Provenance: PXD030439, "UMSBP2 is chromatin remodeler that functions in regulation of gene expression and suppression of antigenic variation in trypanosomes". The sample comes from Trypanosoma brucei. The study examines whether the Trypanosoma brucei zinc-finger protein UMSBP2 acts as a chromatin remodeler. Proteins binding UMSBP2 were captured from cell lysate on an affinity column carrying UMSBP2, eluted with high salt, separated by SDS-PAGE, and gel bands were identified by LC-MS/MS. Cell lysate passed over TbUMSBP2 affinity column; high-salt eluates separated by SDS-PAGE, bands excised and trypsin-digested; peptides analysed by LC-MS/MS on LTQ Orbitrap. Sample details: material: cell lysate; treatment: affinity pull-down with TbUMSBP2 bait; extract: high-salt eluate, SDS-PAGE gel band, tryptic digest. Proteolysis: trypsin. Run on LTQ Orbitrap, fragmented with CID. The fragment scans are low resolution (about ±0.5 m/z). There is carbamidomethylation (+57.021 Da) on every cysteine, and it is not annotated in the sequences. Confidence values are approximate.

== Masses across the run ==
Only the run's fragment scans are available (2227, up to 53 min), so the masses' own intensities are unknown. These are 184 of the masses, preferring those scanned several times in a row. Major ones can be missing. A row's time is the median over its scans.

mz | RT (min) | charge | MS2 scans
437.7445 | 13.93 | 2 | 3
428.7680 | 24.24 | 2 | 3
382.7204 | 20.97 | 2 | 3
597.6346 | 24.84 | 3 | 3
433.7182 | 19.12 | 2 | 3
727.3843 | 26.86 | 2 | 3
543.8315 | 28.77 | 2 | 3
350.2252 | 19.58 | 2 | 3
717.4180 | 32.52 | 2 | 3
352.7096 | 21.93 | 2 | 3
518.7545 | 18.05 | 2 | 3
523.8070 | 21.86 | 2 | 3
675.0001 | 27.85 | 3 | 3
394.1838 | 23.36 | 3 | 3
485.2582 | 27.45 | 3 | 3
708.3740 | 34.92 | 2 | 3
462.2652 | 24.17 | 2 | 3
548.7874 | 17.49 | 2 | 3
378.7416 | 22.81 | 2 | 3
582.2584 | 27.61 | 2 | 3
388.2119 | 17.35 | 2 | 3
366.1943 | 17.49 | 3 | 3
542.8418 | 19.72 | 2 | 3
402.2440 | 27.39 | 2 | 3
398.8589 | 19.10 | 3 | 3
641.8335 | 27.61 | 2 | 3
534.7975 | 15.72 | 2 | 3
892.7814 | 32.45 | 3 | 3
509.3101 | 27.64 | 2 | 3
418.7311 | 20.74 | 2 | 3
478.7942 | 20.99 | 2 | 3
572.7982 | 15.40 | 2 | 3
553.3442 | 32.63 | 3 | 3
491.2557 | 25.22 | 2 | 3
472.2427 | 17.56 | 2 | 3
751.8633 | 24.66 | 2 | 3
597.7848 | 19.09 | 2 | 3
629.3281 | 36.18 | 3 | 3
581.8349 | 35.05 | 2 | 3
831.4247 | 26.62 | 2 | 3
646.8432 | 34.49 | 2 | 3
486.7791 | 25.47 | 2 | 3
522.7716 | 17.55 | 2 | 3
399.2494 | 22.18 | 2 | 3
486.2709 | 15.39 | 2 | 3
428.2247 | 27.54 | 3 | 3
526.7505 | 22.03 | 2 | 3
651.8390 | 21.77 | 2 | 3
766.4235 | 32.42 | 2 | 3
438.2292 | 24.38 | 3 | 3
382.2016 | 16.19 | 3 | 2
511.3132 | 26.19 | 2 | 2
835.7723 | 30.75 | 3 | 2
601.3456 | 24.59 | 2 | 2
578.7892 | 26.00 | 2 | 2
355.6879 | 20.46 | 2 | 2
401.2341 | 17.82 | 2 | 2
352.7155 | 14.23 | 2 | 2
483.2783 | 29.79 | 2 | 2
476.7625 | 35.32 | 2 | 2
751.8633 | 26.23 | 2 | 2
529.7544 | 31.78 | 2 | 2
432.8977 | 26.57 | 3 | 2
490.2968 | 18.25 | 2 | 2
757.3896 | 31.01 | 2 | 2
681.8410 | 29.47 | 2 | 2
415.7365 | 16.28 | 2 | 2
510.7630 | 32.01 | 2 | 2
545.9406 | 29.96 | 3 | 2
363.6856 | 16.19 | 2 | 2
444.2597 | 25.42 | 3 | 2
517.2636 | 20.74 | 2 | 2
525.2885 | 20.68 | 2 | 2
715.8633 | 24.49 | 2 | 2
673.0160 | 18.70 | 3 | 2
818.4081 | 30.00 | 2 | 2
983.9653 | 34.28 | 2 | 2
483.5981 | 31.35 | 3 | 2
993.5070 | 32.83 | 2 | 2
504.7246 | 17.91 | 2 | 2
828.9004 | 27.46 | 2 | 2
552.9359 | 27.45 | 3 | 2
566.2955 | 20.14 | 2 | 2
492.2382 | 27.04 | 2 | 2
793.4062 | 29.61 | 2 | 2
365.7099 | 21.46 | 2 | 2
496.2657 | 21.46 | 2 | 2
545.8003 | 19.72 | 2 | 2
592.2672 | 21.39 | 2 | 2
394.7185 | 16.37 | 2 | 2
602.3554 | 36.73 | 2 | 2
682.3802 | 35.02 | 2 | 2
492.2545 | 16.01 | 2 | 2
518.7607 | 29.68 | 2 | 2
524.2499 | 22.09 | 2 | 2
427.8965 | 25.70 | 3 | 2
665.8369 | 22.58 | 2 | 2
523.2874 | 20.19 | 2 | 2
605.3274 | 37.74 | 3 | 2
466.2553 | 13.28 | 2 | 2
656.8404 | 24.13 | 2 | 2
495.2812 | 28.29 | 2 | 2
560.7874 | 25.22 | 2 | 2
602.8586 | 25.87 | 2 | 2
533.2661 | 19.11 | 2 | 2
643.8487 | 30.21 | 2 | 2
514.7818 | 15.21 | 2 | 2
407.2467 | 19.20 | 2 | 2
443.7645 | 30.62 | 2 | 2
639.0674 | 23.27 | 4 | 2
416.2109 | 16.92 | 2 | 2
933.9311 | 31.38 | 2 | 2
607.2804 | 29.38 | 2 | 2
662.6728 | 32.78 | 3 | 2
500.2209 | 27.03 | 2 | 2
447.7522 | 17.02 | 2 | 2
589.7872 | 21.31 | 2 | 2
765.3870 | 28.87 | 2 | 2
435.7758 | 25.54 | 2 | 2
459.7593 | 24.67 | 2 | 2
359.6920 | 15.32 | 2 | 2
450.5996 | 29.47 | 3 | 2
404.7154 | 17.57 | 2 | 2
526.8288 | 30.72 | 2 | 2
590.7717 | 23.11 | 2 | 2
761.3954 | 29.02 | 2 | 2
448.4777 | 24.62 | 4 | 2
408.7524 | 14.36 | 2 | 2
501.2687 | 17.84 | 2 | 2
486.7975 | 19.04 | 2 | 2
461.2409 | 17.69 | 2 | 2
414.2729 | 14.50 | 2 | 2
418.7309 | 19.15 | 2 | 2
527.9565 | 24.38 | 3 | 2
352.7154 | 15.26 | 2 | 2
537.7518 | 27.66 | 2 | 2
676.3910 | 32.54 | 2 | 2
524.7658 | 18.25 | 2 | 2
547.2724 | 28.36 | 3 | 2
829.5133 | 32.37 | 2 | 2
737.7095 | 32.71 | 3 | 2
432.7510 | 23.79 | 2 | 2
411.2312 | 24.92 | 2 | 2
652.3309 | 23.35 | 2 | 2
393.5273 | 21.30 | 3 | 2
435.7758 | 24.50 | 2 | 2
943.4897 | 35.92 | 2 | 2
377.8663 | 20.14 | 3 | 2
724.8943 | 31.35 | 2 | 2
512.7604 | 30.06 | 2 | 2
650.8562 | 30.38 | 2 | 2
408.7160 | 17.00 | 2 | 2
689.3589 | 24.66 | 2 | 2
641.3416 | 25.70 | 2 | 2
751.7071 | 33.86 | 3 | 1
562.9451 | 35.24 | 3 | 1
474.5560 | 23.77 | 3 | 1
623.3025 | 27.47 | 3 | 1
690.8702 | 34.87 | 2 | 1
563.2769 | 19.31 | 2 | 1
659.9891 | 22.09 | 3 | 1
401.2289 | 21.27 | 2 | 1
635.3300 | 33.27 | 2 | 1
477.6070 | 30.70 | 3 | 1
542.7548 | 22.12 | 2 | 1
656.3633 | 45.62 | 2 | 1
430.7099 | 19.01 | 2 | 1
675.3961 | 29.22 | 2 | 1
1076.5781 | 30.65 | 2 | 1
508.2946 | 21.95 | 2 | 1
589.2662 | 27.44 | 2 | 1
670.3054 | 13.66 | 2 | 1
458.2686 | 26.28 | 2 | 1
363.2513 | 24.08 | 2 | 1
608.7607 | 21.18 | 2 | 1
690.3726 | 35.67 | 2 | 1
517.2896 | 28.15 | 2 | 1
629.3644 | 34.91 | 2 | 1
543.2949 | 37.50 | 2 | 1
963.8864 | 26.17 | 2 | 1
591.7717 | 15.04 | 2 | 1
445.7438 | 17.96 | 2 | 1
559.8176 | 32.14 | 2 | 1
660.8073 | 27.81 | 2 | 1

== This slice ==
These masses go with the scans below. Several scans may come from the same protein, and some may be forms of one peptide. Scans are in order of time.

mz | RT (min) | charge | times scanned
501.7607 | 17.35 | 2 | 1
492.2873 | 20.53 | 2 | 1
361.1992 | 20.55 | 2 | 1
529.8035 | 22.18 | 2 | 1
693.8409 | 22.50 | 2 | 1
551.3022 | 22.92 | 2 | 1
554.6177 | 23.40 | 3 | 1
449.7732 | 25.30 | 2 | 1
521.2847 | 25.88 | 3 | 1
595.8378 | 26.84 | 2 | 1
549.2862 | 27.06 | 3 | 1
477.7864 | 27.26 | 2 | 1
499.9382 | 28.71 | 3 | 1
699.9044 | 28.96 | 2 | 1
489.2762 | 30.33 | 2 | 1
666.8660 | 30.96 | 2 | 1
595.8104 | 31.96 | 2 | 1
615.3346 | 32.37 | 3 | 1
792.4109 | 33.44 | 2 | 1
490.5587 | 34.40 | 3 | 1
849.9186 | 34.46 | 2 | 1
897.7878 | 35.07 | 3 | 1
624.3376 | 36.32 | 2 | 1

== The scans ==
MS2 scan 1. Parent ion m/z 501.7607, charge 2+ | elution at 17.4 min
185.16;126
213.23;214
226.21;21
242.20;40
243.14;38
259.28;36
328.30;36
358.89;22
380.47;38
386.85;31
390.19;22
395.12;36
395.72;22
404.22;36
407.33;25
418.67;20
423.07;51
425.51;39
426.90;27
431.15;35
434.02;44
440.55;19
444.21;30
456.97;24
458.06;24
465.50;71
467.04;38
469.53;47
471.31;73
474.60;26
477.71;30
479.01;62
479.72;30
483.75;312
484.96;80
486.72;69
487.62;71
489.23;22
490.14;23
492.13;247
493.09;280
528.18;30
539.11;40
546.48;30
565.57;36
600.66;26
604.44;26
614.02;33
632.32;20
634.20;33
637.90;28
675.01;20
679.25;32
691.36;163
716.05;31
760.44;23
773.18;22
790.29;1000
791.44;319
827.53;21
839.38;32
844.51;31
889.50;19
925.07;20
Top candidate: IVVDDNEAK
Conf.: 0.50
Annotated peaks: 185.16 a2, 213.23 b2, 493.09 parent-18(2+), 691.36 y6, 790.29 y7, 791.44 y7 isotope, 839.38 b8-17, 889.50 y8

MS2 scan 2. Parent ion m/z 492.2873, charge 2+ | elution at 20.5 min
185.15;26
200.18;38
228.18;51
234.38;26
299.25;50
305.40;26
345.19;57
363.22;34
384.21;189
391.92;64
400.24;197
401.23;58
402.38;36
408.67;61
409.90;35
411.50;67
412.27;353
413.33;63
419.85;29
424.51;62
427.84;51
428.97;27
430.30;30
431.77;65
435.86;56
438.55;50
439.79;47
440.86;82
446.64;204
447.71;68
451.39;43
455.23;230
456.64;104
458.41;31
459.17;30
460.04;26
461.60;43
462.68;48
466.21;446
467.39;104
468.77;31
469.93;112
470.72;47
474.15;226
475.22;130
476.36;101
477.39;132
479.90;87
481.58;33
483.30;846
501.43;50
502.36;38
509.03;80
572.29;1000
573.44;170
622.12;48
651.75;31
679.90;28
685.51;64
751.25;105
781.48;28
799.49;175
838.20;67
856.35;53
Top candidate: LANIAPTAGR
Conf.: 0.99
Annotated peaks: 185.15 b2, 299.25 b3, 384.21 a4, 400.24 y8(2+), 412.27 b4, 413.33 b4 isotope, 455.23 a5, 466.21 b5-17, 467.39 b5-17 isotope, 501.43 y5, 572.29 y6, 573.44 y6 isotope, 685.51 y7, 799.49 y8

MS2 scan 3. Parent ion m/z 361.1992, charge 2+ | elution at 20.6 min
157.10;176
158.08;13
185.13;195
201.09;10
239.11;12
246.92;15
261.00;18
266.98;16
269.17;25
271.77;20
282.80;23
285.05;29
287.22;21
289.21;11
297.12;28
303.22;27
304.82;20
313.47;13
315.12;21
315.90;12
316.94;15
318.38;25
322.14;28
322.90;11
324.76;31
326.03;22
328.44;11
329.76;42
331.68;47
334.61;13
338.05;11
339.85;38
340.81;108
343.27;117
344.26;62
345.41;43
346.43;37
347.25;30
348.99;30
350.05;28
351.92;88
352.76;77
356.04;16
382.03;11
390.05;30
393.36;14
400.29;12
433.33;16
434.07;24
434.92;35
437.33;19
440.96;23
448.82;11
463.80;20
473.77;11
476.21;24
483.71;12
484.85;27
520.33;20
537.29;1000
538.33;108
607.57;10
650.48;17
Top candidate: ALGFDAK
Conf.: 0.45
Annotated peaks: 157.10 a2, 185.13 b2, 315.12 y3-18, 351.92 parent-18(2+), 537.29 y5, 538.33 y5 isotope

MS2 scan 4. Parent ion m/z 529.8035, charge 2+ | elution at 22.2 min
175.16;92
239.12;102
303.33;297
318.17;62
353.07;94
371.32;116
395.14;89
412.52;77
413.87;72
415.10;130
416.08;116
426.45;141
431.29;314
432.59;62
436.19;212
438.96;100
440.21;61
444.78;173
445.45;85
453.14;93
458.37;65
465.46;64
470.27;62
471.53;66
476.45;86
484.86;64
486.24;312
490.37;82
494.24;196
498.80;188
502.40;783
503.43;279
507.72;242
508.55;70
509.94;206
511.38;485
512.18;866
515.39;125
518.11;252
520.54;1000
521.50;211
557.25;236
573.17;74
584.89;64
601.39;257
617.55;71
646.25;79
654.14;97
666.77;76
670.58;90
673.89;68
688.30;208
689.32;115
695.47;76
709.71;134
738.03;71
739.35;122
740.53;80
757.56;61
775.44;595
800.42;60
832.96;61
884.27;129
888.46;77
Top candidate: KELDAAQRK
Conf.: 0.95
Annotated peaks: 303.33 y2, 353.07 b3-18, 371.32 b3, 431.29 y3, 486.24 b4, 502.40 y4, 503.43 y4 isotope, 520.54 parent-18(2+), 557.25 b5, 688.30 y6, 689.32 y6 isotope, 739.35 b7-17

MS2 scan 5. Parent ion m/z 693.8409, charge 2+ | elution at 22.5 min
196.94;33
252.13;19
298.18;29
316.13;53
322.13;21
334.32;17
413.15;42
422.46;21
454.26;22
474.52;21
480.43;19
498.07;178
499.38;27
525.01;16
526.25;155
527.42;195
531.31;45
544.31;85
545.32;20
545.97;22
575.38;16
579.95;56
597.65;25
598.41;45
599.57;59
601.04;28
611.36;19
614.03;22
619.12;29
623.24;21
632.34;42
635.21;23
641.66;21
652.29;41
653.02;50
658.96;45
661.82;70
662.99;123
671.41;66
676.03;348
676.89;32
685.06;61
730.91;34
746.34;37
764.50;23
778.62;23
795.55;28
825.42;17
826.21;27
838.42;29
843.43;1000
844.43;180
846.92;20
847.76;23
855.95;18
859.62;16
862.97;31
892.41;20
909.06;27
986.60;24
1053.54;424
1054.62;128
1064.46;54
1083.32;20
Top candidate: EGM(ox)PLPNTGGIER
Conf.: 0.99
Annotated peaks: 316.13 b3-18, 413.15 b4-18, 526.25 b5-18, 527.42 y10(2+), 531.31 y5, 544.31 b5, 545.32 b5 isotope, 623.24 b6-18, 632.34 y6, 746.34 y7, 825.42 y8-18, 838.42 b8-18, 843.43 y8, 844.43 y8 isotope, 1053.54 y10, 1054.62 y10 isotope

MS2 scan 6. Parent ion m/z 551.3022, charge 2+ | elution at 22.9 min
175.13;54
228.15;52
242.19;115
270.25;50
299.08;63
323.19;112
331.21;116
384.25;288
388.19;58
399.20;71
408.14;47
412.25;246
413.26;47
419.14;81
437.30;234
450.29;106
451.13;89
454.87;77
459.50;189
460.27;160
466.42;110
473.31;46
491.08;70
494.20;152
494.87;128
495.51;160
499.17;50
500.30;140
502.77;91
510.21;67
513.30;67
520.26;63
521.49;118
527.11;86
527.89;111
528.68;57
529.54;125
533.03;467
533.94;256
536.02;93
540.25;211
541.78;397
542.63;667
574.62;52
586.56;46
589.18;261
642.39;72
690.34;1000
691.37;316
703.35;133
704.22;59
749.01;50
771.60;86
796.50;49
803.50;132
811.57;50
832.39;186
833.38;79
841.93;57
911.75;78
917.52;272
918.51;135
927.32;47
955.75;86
Top candidate: LANITEEGVR
Conf.: 0.99
Annotated peaks: 175.13 y1, 299.08 b3, 331.21 y3, 384.25 a4, 412.25 b4, 413.26 b4 isotope, 459.50 y8(2+), 460.27 y4, 494.87 y9(2+), 513.30 b5, 542.63 parent-18(2+), 589.18 y5, 642.39 b6, 690.34 y6, 691.37 y6 isotope, 803.50 y7, 917.52 y8, 918.51 y8 isotope

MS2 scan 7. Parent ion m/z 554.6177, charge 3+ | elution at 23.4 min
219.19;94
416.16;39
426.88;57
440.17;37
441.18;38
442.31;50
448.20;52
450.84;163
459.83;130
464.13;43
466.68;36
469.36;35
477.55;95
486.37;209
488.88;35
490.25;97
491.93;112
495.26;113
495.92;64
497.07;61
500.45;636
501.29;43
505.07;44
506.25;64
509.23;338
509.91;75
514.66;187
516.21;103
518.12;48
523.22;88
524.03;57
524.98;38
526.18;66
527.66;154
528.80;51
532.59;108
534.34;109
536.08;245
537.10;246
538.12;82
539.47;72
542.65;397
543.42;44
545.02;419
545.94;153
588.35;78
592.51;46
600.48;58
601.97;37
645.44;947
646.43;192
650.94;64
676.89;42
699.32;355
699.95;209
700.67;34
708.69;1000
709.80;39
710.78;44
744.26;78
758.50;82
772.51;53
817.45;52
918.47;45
Top candidate: FVDGHNM(ox)TVGGALVTK
Conf.: 0.99
Annotated peaks: 219.19 a2, 442.31 y4-18, 450.84 b8-18(2+), 459.83 b8(2+), 500.45 b9-18(2+), 509.23 b9(2+), 545.02 y11-18(2+), 588.35 y6, 601.97 b12(2+), 645.44 y7, 646.43 y7 isotope, 650.94 y13(2+), 708.69 y14(2+), 817.45 b7, 918.47 b8

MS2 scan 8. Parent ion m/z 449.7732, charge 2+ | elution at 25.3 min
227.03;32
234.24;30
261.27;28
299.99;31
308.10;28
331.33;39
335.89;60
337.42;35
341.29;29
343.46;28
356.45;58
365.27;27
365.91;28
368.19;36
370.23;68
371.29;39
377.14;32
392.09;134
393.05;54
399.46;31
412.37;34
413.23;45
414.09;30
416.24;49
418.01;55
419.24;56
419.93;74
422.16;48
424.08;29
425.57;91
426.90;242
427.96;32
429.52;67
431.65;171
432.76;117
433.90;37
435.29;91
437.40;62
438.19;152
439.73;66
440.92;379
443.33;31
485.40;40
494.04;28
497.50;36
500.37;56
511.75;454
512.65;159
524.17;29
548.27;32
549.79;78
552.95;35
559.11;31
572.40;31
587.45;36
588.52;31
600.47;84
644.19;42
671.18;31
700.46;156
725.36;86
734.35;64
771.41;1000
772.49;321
Top candidate: unassigned

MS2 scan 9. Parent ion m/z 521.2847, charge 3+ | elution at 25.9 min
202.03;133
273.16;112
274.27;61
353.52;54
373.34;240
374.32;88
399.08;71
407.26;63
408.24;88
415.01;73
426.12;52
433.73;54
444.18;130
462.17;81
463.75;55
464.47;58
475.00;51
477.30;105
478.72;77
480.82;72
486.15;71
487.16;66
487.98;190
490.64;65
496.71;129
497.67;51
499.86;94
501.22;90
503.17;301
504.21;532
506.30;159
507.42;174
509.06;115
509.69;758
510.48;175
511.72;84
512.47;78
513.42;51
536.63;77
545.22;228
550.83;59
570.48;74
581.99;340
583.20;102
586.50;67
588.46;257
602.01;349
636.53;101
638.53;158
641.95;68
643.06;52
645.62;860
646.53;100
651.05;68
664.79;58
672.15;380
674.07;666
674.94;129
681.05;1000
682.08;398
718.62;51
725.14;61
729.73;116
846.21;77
Top candidate: SNASLKPFEGSAVVR
Conf.: 0.98
Annotated peaks: 202.03 b2, 273.16 b3, 373.34 y3, 444.18 y4, 487.98 b9(2+), 507.42 b10-18(2+), 545.22 y10(2+), 588.46 y6, 602.01 y11(2+), 645.62 y12(2+), 681.05 y13(2+)

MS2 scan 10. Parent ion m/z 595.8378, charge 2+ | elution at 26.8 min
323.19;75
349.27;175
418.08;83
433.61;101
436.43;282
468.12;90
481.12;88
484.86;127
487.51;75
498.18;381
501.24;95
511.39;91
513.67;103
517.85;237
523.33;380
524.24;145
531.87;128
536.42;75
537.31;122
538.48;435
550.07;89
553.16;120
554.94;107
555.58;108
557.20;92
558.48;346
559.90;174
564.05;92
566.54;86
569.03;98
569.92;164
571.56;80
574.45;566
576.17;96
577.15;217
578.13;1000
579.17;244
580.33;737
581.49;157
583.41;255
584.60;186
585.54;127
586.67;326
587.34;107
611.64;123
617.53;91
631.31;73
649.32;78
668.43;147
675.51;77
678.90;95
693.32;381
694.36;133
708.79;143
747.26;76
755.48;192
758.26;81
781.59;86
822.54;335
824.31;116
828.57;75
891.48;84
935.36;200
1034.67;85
Top candidate: GVVLEIGSSTTK
Conf.: 0.99
Annotated peaks: 349.27 y3, 498.18 b5, 517.85 y10(2+), 523.33 y5, 524.24 y5 isotope, 580.33 y6, 581.49 y6 isotope, 586.67 parent-18(2+), 668.43 b7, 675.51 y7-18, 693.32 y7, 694.36 y7 isotope, 755.48 b8, 822.54 y8, 1034.67 y10

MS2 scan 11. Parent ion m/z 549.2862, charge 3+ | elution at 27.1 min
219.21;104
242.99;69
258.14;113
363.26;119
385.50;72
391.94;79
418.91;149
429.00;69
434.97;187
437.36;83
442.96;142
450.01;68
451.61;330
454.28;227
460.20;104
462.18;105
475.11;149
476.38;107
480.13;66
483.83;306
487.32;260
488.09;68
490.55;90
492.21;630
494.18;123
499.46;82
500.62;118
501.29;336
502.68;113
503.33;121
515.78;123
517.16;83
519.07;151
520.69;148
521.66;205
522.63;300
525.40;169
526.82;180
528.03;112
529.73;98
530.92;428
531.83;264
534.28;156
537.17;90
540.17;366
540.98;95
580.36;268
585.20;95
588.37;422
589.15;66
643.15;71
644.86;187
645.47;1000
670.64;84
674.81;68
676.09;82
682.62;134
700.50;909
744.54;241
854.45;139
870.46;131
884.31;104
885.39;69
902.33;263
Compared with scan 7, the neutral mass is about 15.99 Da lighter. Shared peaks include scan 7's y6 and y7. Shifted by that mass, divided by the ion's charge: scan 7's b8 to 902.33, b8(2+) to 451.61, b9(2+) to 501.29, y13(2+) to 643.15, y14(2+) to 700.50.
Top candidate: FVDGHNMTVGGALVTK
Conf.: 0.99
Annotated peaks: 219.21 a2, 429.00 y13(3+), 451.61 b8(2+), 460.20 y4, 492.21 b9-18(2+), 501.29 b9(2+), 529.73 b10(2+), 588.37 y6, 643.15 y13(2+), 645.47 y7, 700.50 y14(2+), 744.54 y8, 902.33 b8

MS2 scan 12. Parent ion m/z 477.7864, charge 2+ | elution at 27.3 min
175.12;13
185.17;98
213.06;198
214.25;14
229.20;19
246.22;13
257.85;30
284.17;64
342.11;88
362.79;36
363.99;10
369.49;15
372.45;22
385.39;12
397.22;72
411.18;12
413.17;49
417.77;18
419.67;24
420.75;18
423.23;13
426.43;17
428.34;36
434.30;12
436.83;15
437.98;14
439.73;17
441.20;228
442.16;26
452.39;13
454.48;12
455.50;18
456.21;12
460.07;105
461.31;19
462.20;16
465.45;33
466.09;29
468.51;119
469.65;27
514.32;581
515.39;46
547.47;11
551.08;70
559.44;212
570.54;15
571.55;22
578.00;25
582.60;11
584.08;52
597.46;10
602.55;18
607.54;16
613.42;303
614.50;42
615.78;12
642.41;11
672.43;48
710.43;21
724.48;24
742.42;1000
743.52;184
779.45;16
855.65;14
Top candidate: VLEVPIER
Conf.: 0.98
Annotated peaks: 185.17 a2, 213.06 b2, 257.85 y4(2+), 342.11 b3, 413.17 a4, 428.34 y7(2+), 441.20 b4, 442.16 b4 isotope, 468.51 parent-18(2+), 514.32 y4, 515.39 y4 isotope, 613.42 y5, 614.50 y5 isotope, 724.48 y6-18, 742.42 y6, 743.52 y6 isotope

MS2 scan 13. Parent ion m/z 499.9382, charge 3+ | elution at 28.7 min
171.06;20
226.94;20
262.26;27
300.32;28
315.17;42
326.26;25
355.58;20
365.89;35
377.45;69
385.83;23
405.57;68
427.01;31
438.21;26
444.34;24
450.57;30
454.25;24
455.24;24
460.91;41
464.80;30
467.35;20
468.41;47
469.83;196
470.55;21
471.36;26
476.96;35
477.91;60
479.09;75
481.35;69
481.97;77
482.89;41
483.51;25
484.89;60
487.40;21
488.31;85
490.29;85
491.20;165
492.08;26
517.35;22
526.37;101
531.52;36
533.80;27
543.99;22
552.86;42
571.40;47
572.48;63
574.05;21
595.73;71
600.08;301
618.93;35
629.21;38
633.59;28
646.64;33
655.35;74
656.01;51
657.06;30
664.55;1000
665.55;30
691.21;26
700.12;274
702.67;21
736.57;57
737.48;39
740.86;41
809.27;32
Top candidate: VAEFLETHPIVDK
Conf.: 0.99
Annotated peaks: 171.06 b2, 262.26 y2, 469.83 y8(2+), 526.37 y9(2+), 571.40 y5, 600.08 y10(2+), 664.55 y11(2+), 700.12 y12(2+)

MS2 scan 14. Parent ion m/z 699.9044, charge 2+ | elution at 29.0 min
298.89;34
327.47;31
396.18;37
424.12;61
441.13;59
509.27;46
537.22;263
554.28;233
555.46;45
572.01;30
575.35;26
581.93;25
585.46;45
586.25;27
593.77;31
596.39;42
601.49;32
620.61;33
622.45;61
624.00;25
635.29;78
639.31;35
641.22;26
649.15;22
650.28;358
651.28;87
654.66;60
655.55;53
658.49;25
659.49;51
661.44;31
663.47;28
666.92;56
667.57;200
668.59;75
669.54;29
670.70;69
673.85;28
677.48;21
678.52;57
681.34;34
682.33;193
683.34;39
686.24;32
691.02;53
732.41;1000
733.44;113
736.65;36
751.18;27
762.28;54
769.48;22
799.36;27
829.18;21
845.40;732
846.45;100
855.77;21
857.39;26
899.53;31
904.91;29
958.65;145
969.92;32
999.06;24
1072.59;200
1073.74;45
Top candidate: AAALNIIPSTTGAAK
Conf.: 0.90
Annotated peaks: 424.12 b5-17, 441.13 b5, 537.22 b6-17, 554.28 b6, 555.46 b6 isotope, 635.29 y7, 650.28 b7-17, 651.28 b7-17 isotope, 667.57 b7, 668.59 b7 isotope, 732.41 y8, 733.44 y8 isotope, 845.40 y9, 846.45 y9 isotope, 958.65 y10, 1072.59 y11, 1073.74 y11 isotope

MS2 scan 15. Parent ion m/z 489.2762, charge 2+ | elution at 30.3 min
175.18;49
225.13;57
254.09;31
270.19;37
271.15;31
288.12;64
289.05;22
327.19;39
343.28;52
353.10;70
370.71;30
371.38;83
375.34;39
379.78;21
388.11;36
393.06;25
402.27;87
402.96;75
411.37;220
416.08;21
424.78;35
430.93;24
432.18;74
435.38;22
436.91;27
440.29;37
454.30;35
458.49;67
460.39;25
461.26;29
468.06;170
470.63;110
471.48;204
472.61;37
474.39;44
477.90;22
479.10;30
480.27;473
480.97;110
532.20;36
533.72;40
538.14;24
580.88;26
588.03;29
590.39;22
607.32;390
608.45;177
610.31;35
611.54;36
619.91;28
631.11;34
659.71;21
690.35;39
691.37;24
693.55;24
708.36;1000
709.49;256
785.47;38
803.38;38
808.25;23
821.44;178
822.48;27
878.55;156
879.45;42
Top candidate: VGITDGFIR
Conf.: 0.99
Annotated peaks: 175.18 y1, 288.12 y2, 371.38 b4, 402.27 y7-18(2+), 411.37 y7(2+), 435.38 y3, 468.06 b5-18, 480.27 parent-18(2+), 607.32 y5, 608.45 y5 isotope, 708.36 y6, 709.49 y6 isotope, 785.47 b8-18, 821.44 y7, 822.48 y7 isotope, 878.55 y8, 879.45 y8 isotope

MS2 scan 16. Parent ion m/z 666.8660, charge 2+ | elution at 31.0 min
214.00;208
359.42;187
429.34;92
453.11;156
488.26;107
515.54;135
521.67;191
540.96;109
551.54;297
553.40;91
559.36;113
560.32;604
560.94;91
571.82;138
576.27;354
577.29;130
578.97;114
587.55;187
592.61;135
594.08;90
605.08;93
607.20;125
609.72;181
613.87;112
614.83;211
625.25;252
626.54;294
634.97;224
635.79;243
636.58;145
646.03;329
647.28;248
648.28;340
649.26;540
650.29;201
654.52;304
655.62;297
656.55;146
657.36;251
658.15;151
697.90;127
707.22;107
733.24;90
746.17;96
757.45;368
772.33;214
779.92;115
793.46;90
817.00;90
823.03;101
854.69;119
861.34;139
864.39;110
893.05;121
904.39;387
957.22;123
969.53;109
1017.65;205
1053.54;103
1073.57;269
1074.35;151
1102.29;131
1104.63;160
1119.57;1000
Top candidate: NVSQM(ox)GIDLVIK
Conf.: 0.99
Annotated peaks: 214.00 b2, 359.42 y3, 429.34 b4, 560.32 y10(2+), 576.27 b5, 577.29 b5 isotope, 746.17 b7, 757.45 y7, 861.34 b8, 904.39 y8, 1073.57 b10, 1119.57 y10

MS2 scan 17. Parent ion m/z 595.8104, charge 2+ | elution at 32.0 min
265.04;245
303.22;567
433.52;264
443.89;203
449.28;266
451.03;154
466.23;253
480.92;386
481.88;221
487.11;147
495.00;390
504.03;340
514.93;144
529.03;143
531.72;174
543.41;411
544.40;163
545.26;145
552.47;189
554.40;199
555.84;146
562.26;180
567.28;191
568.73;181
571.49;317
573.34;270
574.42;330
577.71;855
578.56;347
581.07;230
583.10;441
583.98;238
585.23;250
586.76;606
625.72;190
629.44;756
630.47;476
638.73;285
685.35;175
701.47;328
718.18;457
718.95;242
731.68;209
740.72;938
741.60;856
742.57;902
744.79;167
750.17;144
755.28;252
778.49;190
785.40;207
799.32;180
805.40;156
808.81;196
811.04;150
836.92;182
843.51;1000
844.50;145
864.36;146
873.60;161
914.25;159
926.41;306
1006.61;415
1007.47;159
Top candidate: SPYTIYAFTK
Conf.: 0.99
Annotated peaks: 449.28 b4, 466.23 y4, 504.03 y8(2+), 552.47 y9(2+), 586.76 parent-18(2+), 629.44 y5, 742.57 y6, 778.49 b7-18, 843.51 y7, 844.50 y7 isotope, 1006.61 y8, 1007.47 y8 isotope

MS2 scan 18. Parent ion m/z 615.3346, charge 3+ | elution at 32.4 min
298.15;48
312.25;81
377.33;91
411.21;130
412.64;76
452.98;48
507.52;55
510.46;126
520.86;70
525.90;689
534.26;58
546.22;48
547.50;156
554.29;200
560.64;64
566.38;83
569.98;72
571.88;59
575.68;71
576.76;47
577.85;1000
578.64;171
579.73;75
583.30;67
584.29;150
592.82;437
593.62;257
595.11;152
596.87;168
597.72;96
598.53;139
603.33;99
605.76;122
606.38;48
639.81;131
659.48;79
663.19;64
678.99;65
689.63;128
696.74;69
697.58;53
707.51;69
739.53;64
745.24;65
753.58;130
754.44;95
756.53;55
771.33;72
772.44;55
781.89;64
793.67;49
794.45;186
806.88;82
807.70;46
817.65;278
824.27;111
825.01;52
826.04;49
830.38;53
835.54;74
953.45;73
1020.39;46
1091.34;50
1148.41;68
Top candidate: IPAGQVIDPEAGWVVHR
Conf.: 0.99
Annotated peaks: 312.25 y2, 377.33 y6(2+), 411.21 y3, 510.46 y4, 525.90 y9(2+), 566.38 b6, 577.85 y16(3+), 583.30 y10(2+), 639.81 y11(2+), 689.63 y12(2+), 753.58 y6 or y13(2+), 781.89 y14(2+), 794.45 b8, 817.65 y15(2+), 824.27 y7, 835.54 b16(2+), 953.45 y8

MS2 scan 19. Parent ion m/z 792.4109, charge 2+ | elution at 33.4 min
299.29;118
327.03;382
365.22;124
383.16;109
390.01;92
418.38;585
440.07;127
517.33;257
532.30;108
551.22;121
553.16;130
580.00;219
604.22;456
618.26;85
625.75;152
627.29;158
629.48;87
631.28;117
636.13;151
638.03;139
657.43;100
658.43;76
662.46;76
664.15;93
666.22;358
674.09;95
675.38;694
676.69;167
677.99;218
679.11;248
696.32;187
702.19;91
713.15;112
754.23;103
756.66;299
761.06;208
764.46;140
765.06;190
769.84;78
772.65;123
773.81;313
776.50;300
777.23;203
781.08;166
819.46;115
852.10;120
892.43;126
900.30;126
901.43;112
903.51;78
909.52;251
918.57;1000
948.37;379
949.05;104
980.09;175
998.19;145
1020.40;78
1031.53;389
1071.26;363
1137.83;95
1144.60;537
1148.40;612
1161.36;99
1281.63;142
Top candidate: YYILLQDASVNER
Conf.: 0.99
Annotated peaks: 299.29 a2, 327.03 b2, 418.38 y3, 440.07 b3, 517.33 y4, 553.16 b4, 604.22 y5, 629.48 y11(2+), 657.43 y6-18, 666.22 b5, 675.38 y6, 776.50 b6-18, 892.43 b7-17, 909.52 b7, 918.57 y8, 1031.53 y9, 1144.60 y10

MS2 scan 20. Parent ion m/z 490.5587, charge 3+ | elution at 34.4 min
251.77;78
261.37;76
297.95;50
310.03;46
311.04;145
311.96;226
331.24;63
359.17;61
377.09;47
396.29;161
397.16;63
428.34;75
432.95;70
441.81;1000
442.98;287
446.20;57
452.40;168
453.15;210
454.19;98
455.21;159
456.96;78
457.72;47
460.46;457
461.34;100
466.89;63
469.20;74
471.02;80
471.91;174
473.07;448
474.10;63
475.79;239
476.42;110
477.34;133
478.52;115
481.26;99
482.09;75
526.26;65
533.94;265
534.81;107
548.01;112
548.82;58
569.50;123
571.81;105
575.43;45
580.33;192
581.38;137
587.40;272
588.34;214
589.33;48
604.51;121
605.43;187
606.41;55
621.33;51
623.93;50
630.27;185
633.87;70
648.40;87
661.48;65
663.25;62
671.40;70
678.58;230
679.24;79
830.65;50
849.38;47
Top candidate: no peptide assigned

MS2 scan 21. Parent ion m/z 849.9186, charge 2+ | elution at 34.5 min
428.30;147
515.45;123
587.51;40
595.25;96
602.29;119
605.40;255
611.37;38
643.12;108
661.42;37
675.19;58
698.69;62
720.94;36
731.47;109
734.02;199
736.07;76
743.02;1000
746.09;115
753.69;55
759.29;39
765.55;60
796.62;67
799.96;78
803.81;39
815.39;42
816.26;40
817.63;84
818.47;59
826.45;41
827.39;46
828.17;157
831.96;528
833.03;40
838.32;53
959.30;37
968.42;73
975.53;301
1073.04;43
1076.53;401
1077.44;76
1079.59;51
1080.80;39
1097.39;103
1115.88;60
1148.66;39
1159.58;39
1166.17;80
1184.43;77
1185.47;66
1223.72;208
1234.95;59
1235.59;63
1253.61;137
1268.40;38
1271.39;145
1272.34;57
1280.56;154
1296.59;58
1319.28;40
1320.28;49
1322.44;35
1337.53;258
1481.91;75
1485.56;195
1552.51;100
Top candidate: TIFGGFTEDESSPLAK
Conf.: 0.99
Annotated peaks: 428.30 y4, 515.45 y5, 595.25 a6, 602.29 y6, 605.40 b6-18, 731.47 y7, 734.02 y14-18(2+), 743.02 y14(2+), 968.42 b9, 975.53 y9, 1076.53 y10, 1077.44 y10 isotope, 1079.59 b10-18, 1097.39 b10, 1184.43 b11, 1185.47 b11 isotope, 1223.72 y11, 1253.61 b12-18, 1271.39 b12, 1272.34 b12 isotope, 1280.56 y12, 1337.53 y13, 1552.51 b15

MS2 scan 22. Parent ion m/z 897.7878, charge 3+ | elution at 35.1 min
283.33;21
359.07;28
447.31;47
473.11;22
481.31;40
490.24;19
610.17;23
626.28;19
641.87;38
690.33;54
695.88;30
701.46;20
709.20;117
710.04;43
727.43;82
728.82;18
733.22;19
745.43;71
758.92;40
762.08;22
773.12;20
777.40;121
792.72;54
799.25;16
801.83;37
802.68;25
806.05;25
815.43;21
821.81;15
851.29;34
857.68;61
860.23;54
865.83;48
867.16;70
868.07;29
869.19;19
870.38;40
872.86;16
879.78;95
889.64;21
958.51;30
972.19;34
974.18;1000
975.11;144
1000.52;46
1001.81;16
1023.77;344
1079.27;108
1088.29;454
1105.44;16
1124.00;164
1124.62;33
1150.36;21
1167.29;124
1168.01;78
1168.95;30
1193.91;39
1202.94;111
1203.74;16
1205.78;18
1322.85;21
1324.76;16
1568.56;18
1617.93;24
Top candidate: TSVASAEVPDDGEYSLLLKPEDSIR
Conf.: 0.90
Annotated peaks: 490.24 y4, 709.20 y12-17(2+), 727.43 b8-18, 745.43 b8, 974.18 y17(2+), 1023.77 y18(2+), 1079.27 y19-18(2+), 1088.29 y19(2+), 1124.00 y20(2+), 1167.29 y21(2+), 1202.94 y22(2+) or b23(2+)

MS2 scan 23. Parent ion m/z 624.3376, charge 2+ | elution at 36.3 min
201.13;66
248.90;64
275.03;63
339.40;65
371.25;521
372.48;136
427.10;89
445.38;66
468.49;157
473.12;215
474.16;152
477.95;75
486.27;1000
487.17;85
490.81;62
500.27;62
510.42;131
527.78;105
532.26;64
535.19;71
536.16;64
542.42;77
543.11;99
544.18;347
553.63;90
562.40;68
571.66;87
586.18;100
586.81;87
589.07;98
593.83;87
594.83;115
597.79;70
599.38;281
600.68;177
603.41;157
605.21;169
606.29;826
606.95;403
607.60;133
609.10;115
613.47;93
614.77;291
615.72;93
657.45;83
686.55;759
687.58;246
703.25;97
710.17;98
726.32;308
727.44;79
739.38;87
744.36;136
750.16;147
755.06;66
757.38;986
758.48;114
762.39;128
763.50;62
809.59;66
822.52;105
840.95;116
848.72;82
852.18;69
Top candidate: EFTIASLDPVR
Conf.: 0.99
Annotated peaks: 371.25 y3, 486.27 y4, 487.17 y4 isotope, 562.40 b5, 599.38 y5, 686.55 y6, 687.58 y6 isotope, 739.38 y7-18, 744.36 b7-18, 757.38 y7, 758.48 y7 isotope, 762.39 b7, 763.50 b7 isotope

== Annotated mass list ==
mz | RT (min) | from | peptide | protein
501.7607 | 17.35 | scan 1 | IVVDDNEAK (only a guess) | Tb06.5F5.910, if the peptide is right
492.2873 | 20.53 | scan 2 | LANIAPTAGR | PPIase cyclophilin-type domain-containing protein (Q4GZ47)
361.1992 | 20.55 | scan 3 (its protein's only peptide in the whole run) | ALGFDAK (only a guess) | Tb04.1H19.410, if the peptide is right (rests on one peptide)
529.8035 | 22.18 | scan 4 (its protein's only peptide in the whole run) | KELDAAQRK | Radial spoke protein 3, putative (Q387D7) (rests on one peptide)
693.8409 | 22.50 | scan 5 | EGM(ox)PLPNTGGIER | Chaperone protein DNAJ, putative (Q38C15)
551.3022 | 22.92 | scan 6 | LANITEEGVR | Tb06.5F5.910
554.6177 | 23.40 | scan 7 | FVDGHNM(ox)TVGGALVTK | plant cystathionine gamma-synthase (Q38DH3)
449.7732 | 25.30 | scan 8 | unknown | -
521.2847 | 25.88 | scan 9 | SNASLKPFEGSAVVR | PPIase cyclophilin-type domain-containing protein (Q4GZ47)
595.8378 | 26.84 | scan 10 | GVVLEIGSSTTK | PPIase cyclophilin-type domain-containing protein (Q4GZ47)
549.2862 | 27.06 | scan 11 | FVDGHNMTVGGALVTK | plant cystathionine gamma-synthase (Q38DH3)
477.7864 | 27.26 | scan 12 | VLEVPIER | Chaperone protein DNAJ, putative (Q38C15)
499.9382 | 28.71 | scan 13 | VAEFLETHPIVDK | plant cystathionine gamma-synthase (Q38DH3)
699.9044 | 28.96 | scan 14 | AAALNIIPSTTGAAK | Glyceraldehyde-3-phosphate dehydrogenase, glycosomal (P22512)
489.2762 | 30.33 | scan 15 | VGITDGFIR | plant cystathionine gamma-synthase (Q38DH3)
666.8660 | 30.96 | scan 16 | NVSQM(ox)GIDLVIK | Tb08.12O16.320
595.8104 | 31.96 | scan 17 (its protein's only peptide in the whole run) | SPYTIYAFTK | 30J2.75 (rests on one peptide)
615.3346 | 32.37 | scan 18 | IPAGQVIDPEAGWVVHR | Chaperone protein DNAJ, putative (Q38C15)
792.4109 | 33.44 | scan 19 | YYILLQDASVNER | PPIase cyclophilin-type domain-containing protein (Q4GZ47)
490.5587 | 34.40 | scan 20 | unknown | -
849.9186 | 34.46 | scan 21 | TIFGGFTEDESSPLAK | PPIase cyclophilin-type domain-containing protein (Q4GZ47)
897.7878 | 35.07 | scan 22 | TSVASAEVPDDGEYSLLLKPEDSIR | Tb06.5F5.910
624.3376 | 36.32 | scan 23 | EFTIASLDPVR | Tb08.12O16.320

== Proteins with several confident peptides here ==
- Scans 2, 9, 10, 19 and 21: 5 peptides of PPIase cyclophilin-type domain-containing protein (TB927.1.1720, Q4GZ47). These scans cover residues 99-113, 117-144, 188-200 and 265-274 of its 430 residues.
- Scans 5, 12 and 18: 3 peptides of Chaperone protein DNAJ, putative (Tb10.70.5440, Q38C15). These scans cover residues 210-217 and 293-322 of its 416 residues.
- Scans 6 and 22: 2 peptides of Queuine tRNA-ribosyltransferase, putative (Tb06.5F5.910, Q583M1). These scans cover residues 95-104 and 125-149 of its 407 residues. Scan 1 may belong here too.
- Scans 7, 11, 13 and 15: 3 peptides of plant cystathionine gamma-synthase (Tb09.211.3330, Q38DH3). These scans cover residues 256-271, 319-331 and 413-421 of its 445 residues.
- Scans 16 and 23: 2 peptides of Nucleolar RNA-binding protein, putative (Tb08.12O16.320, Q57YF6). These scans cover residues 50-72 of its 366 residues.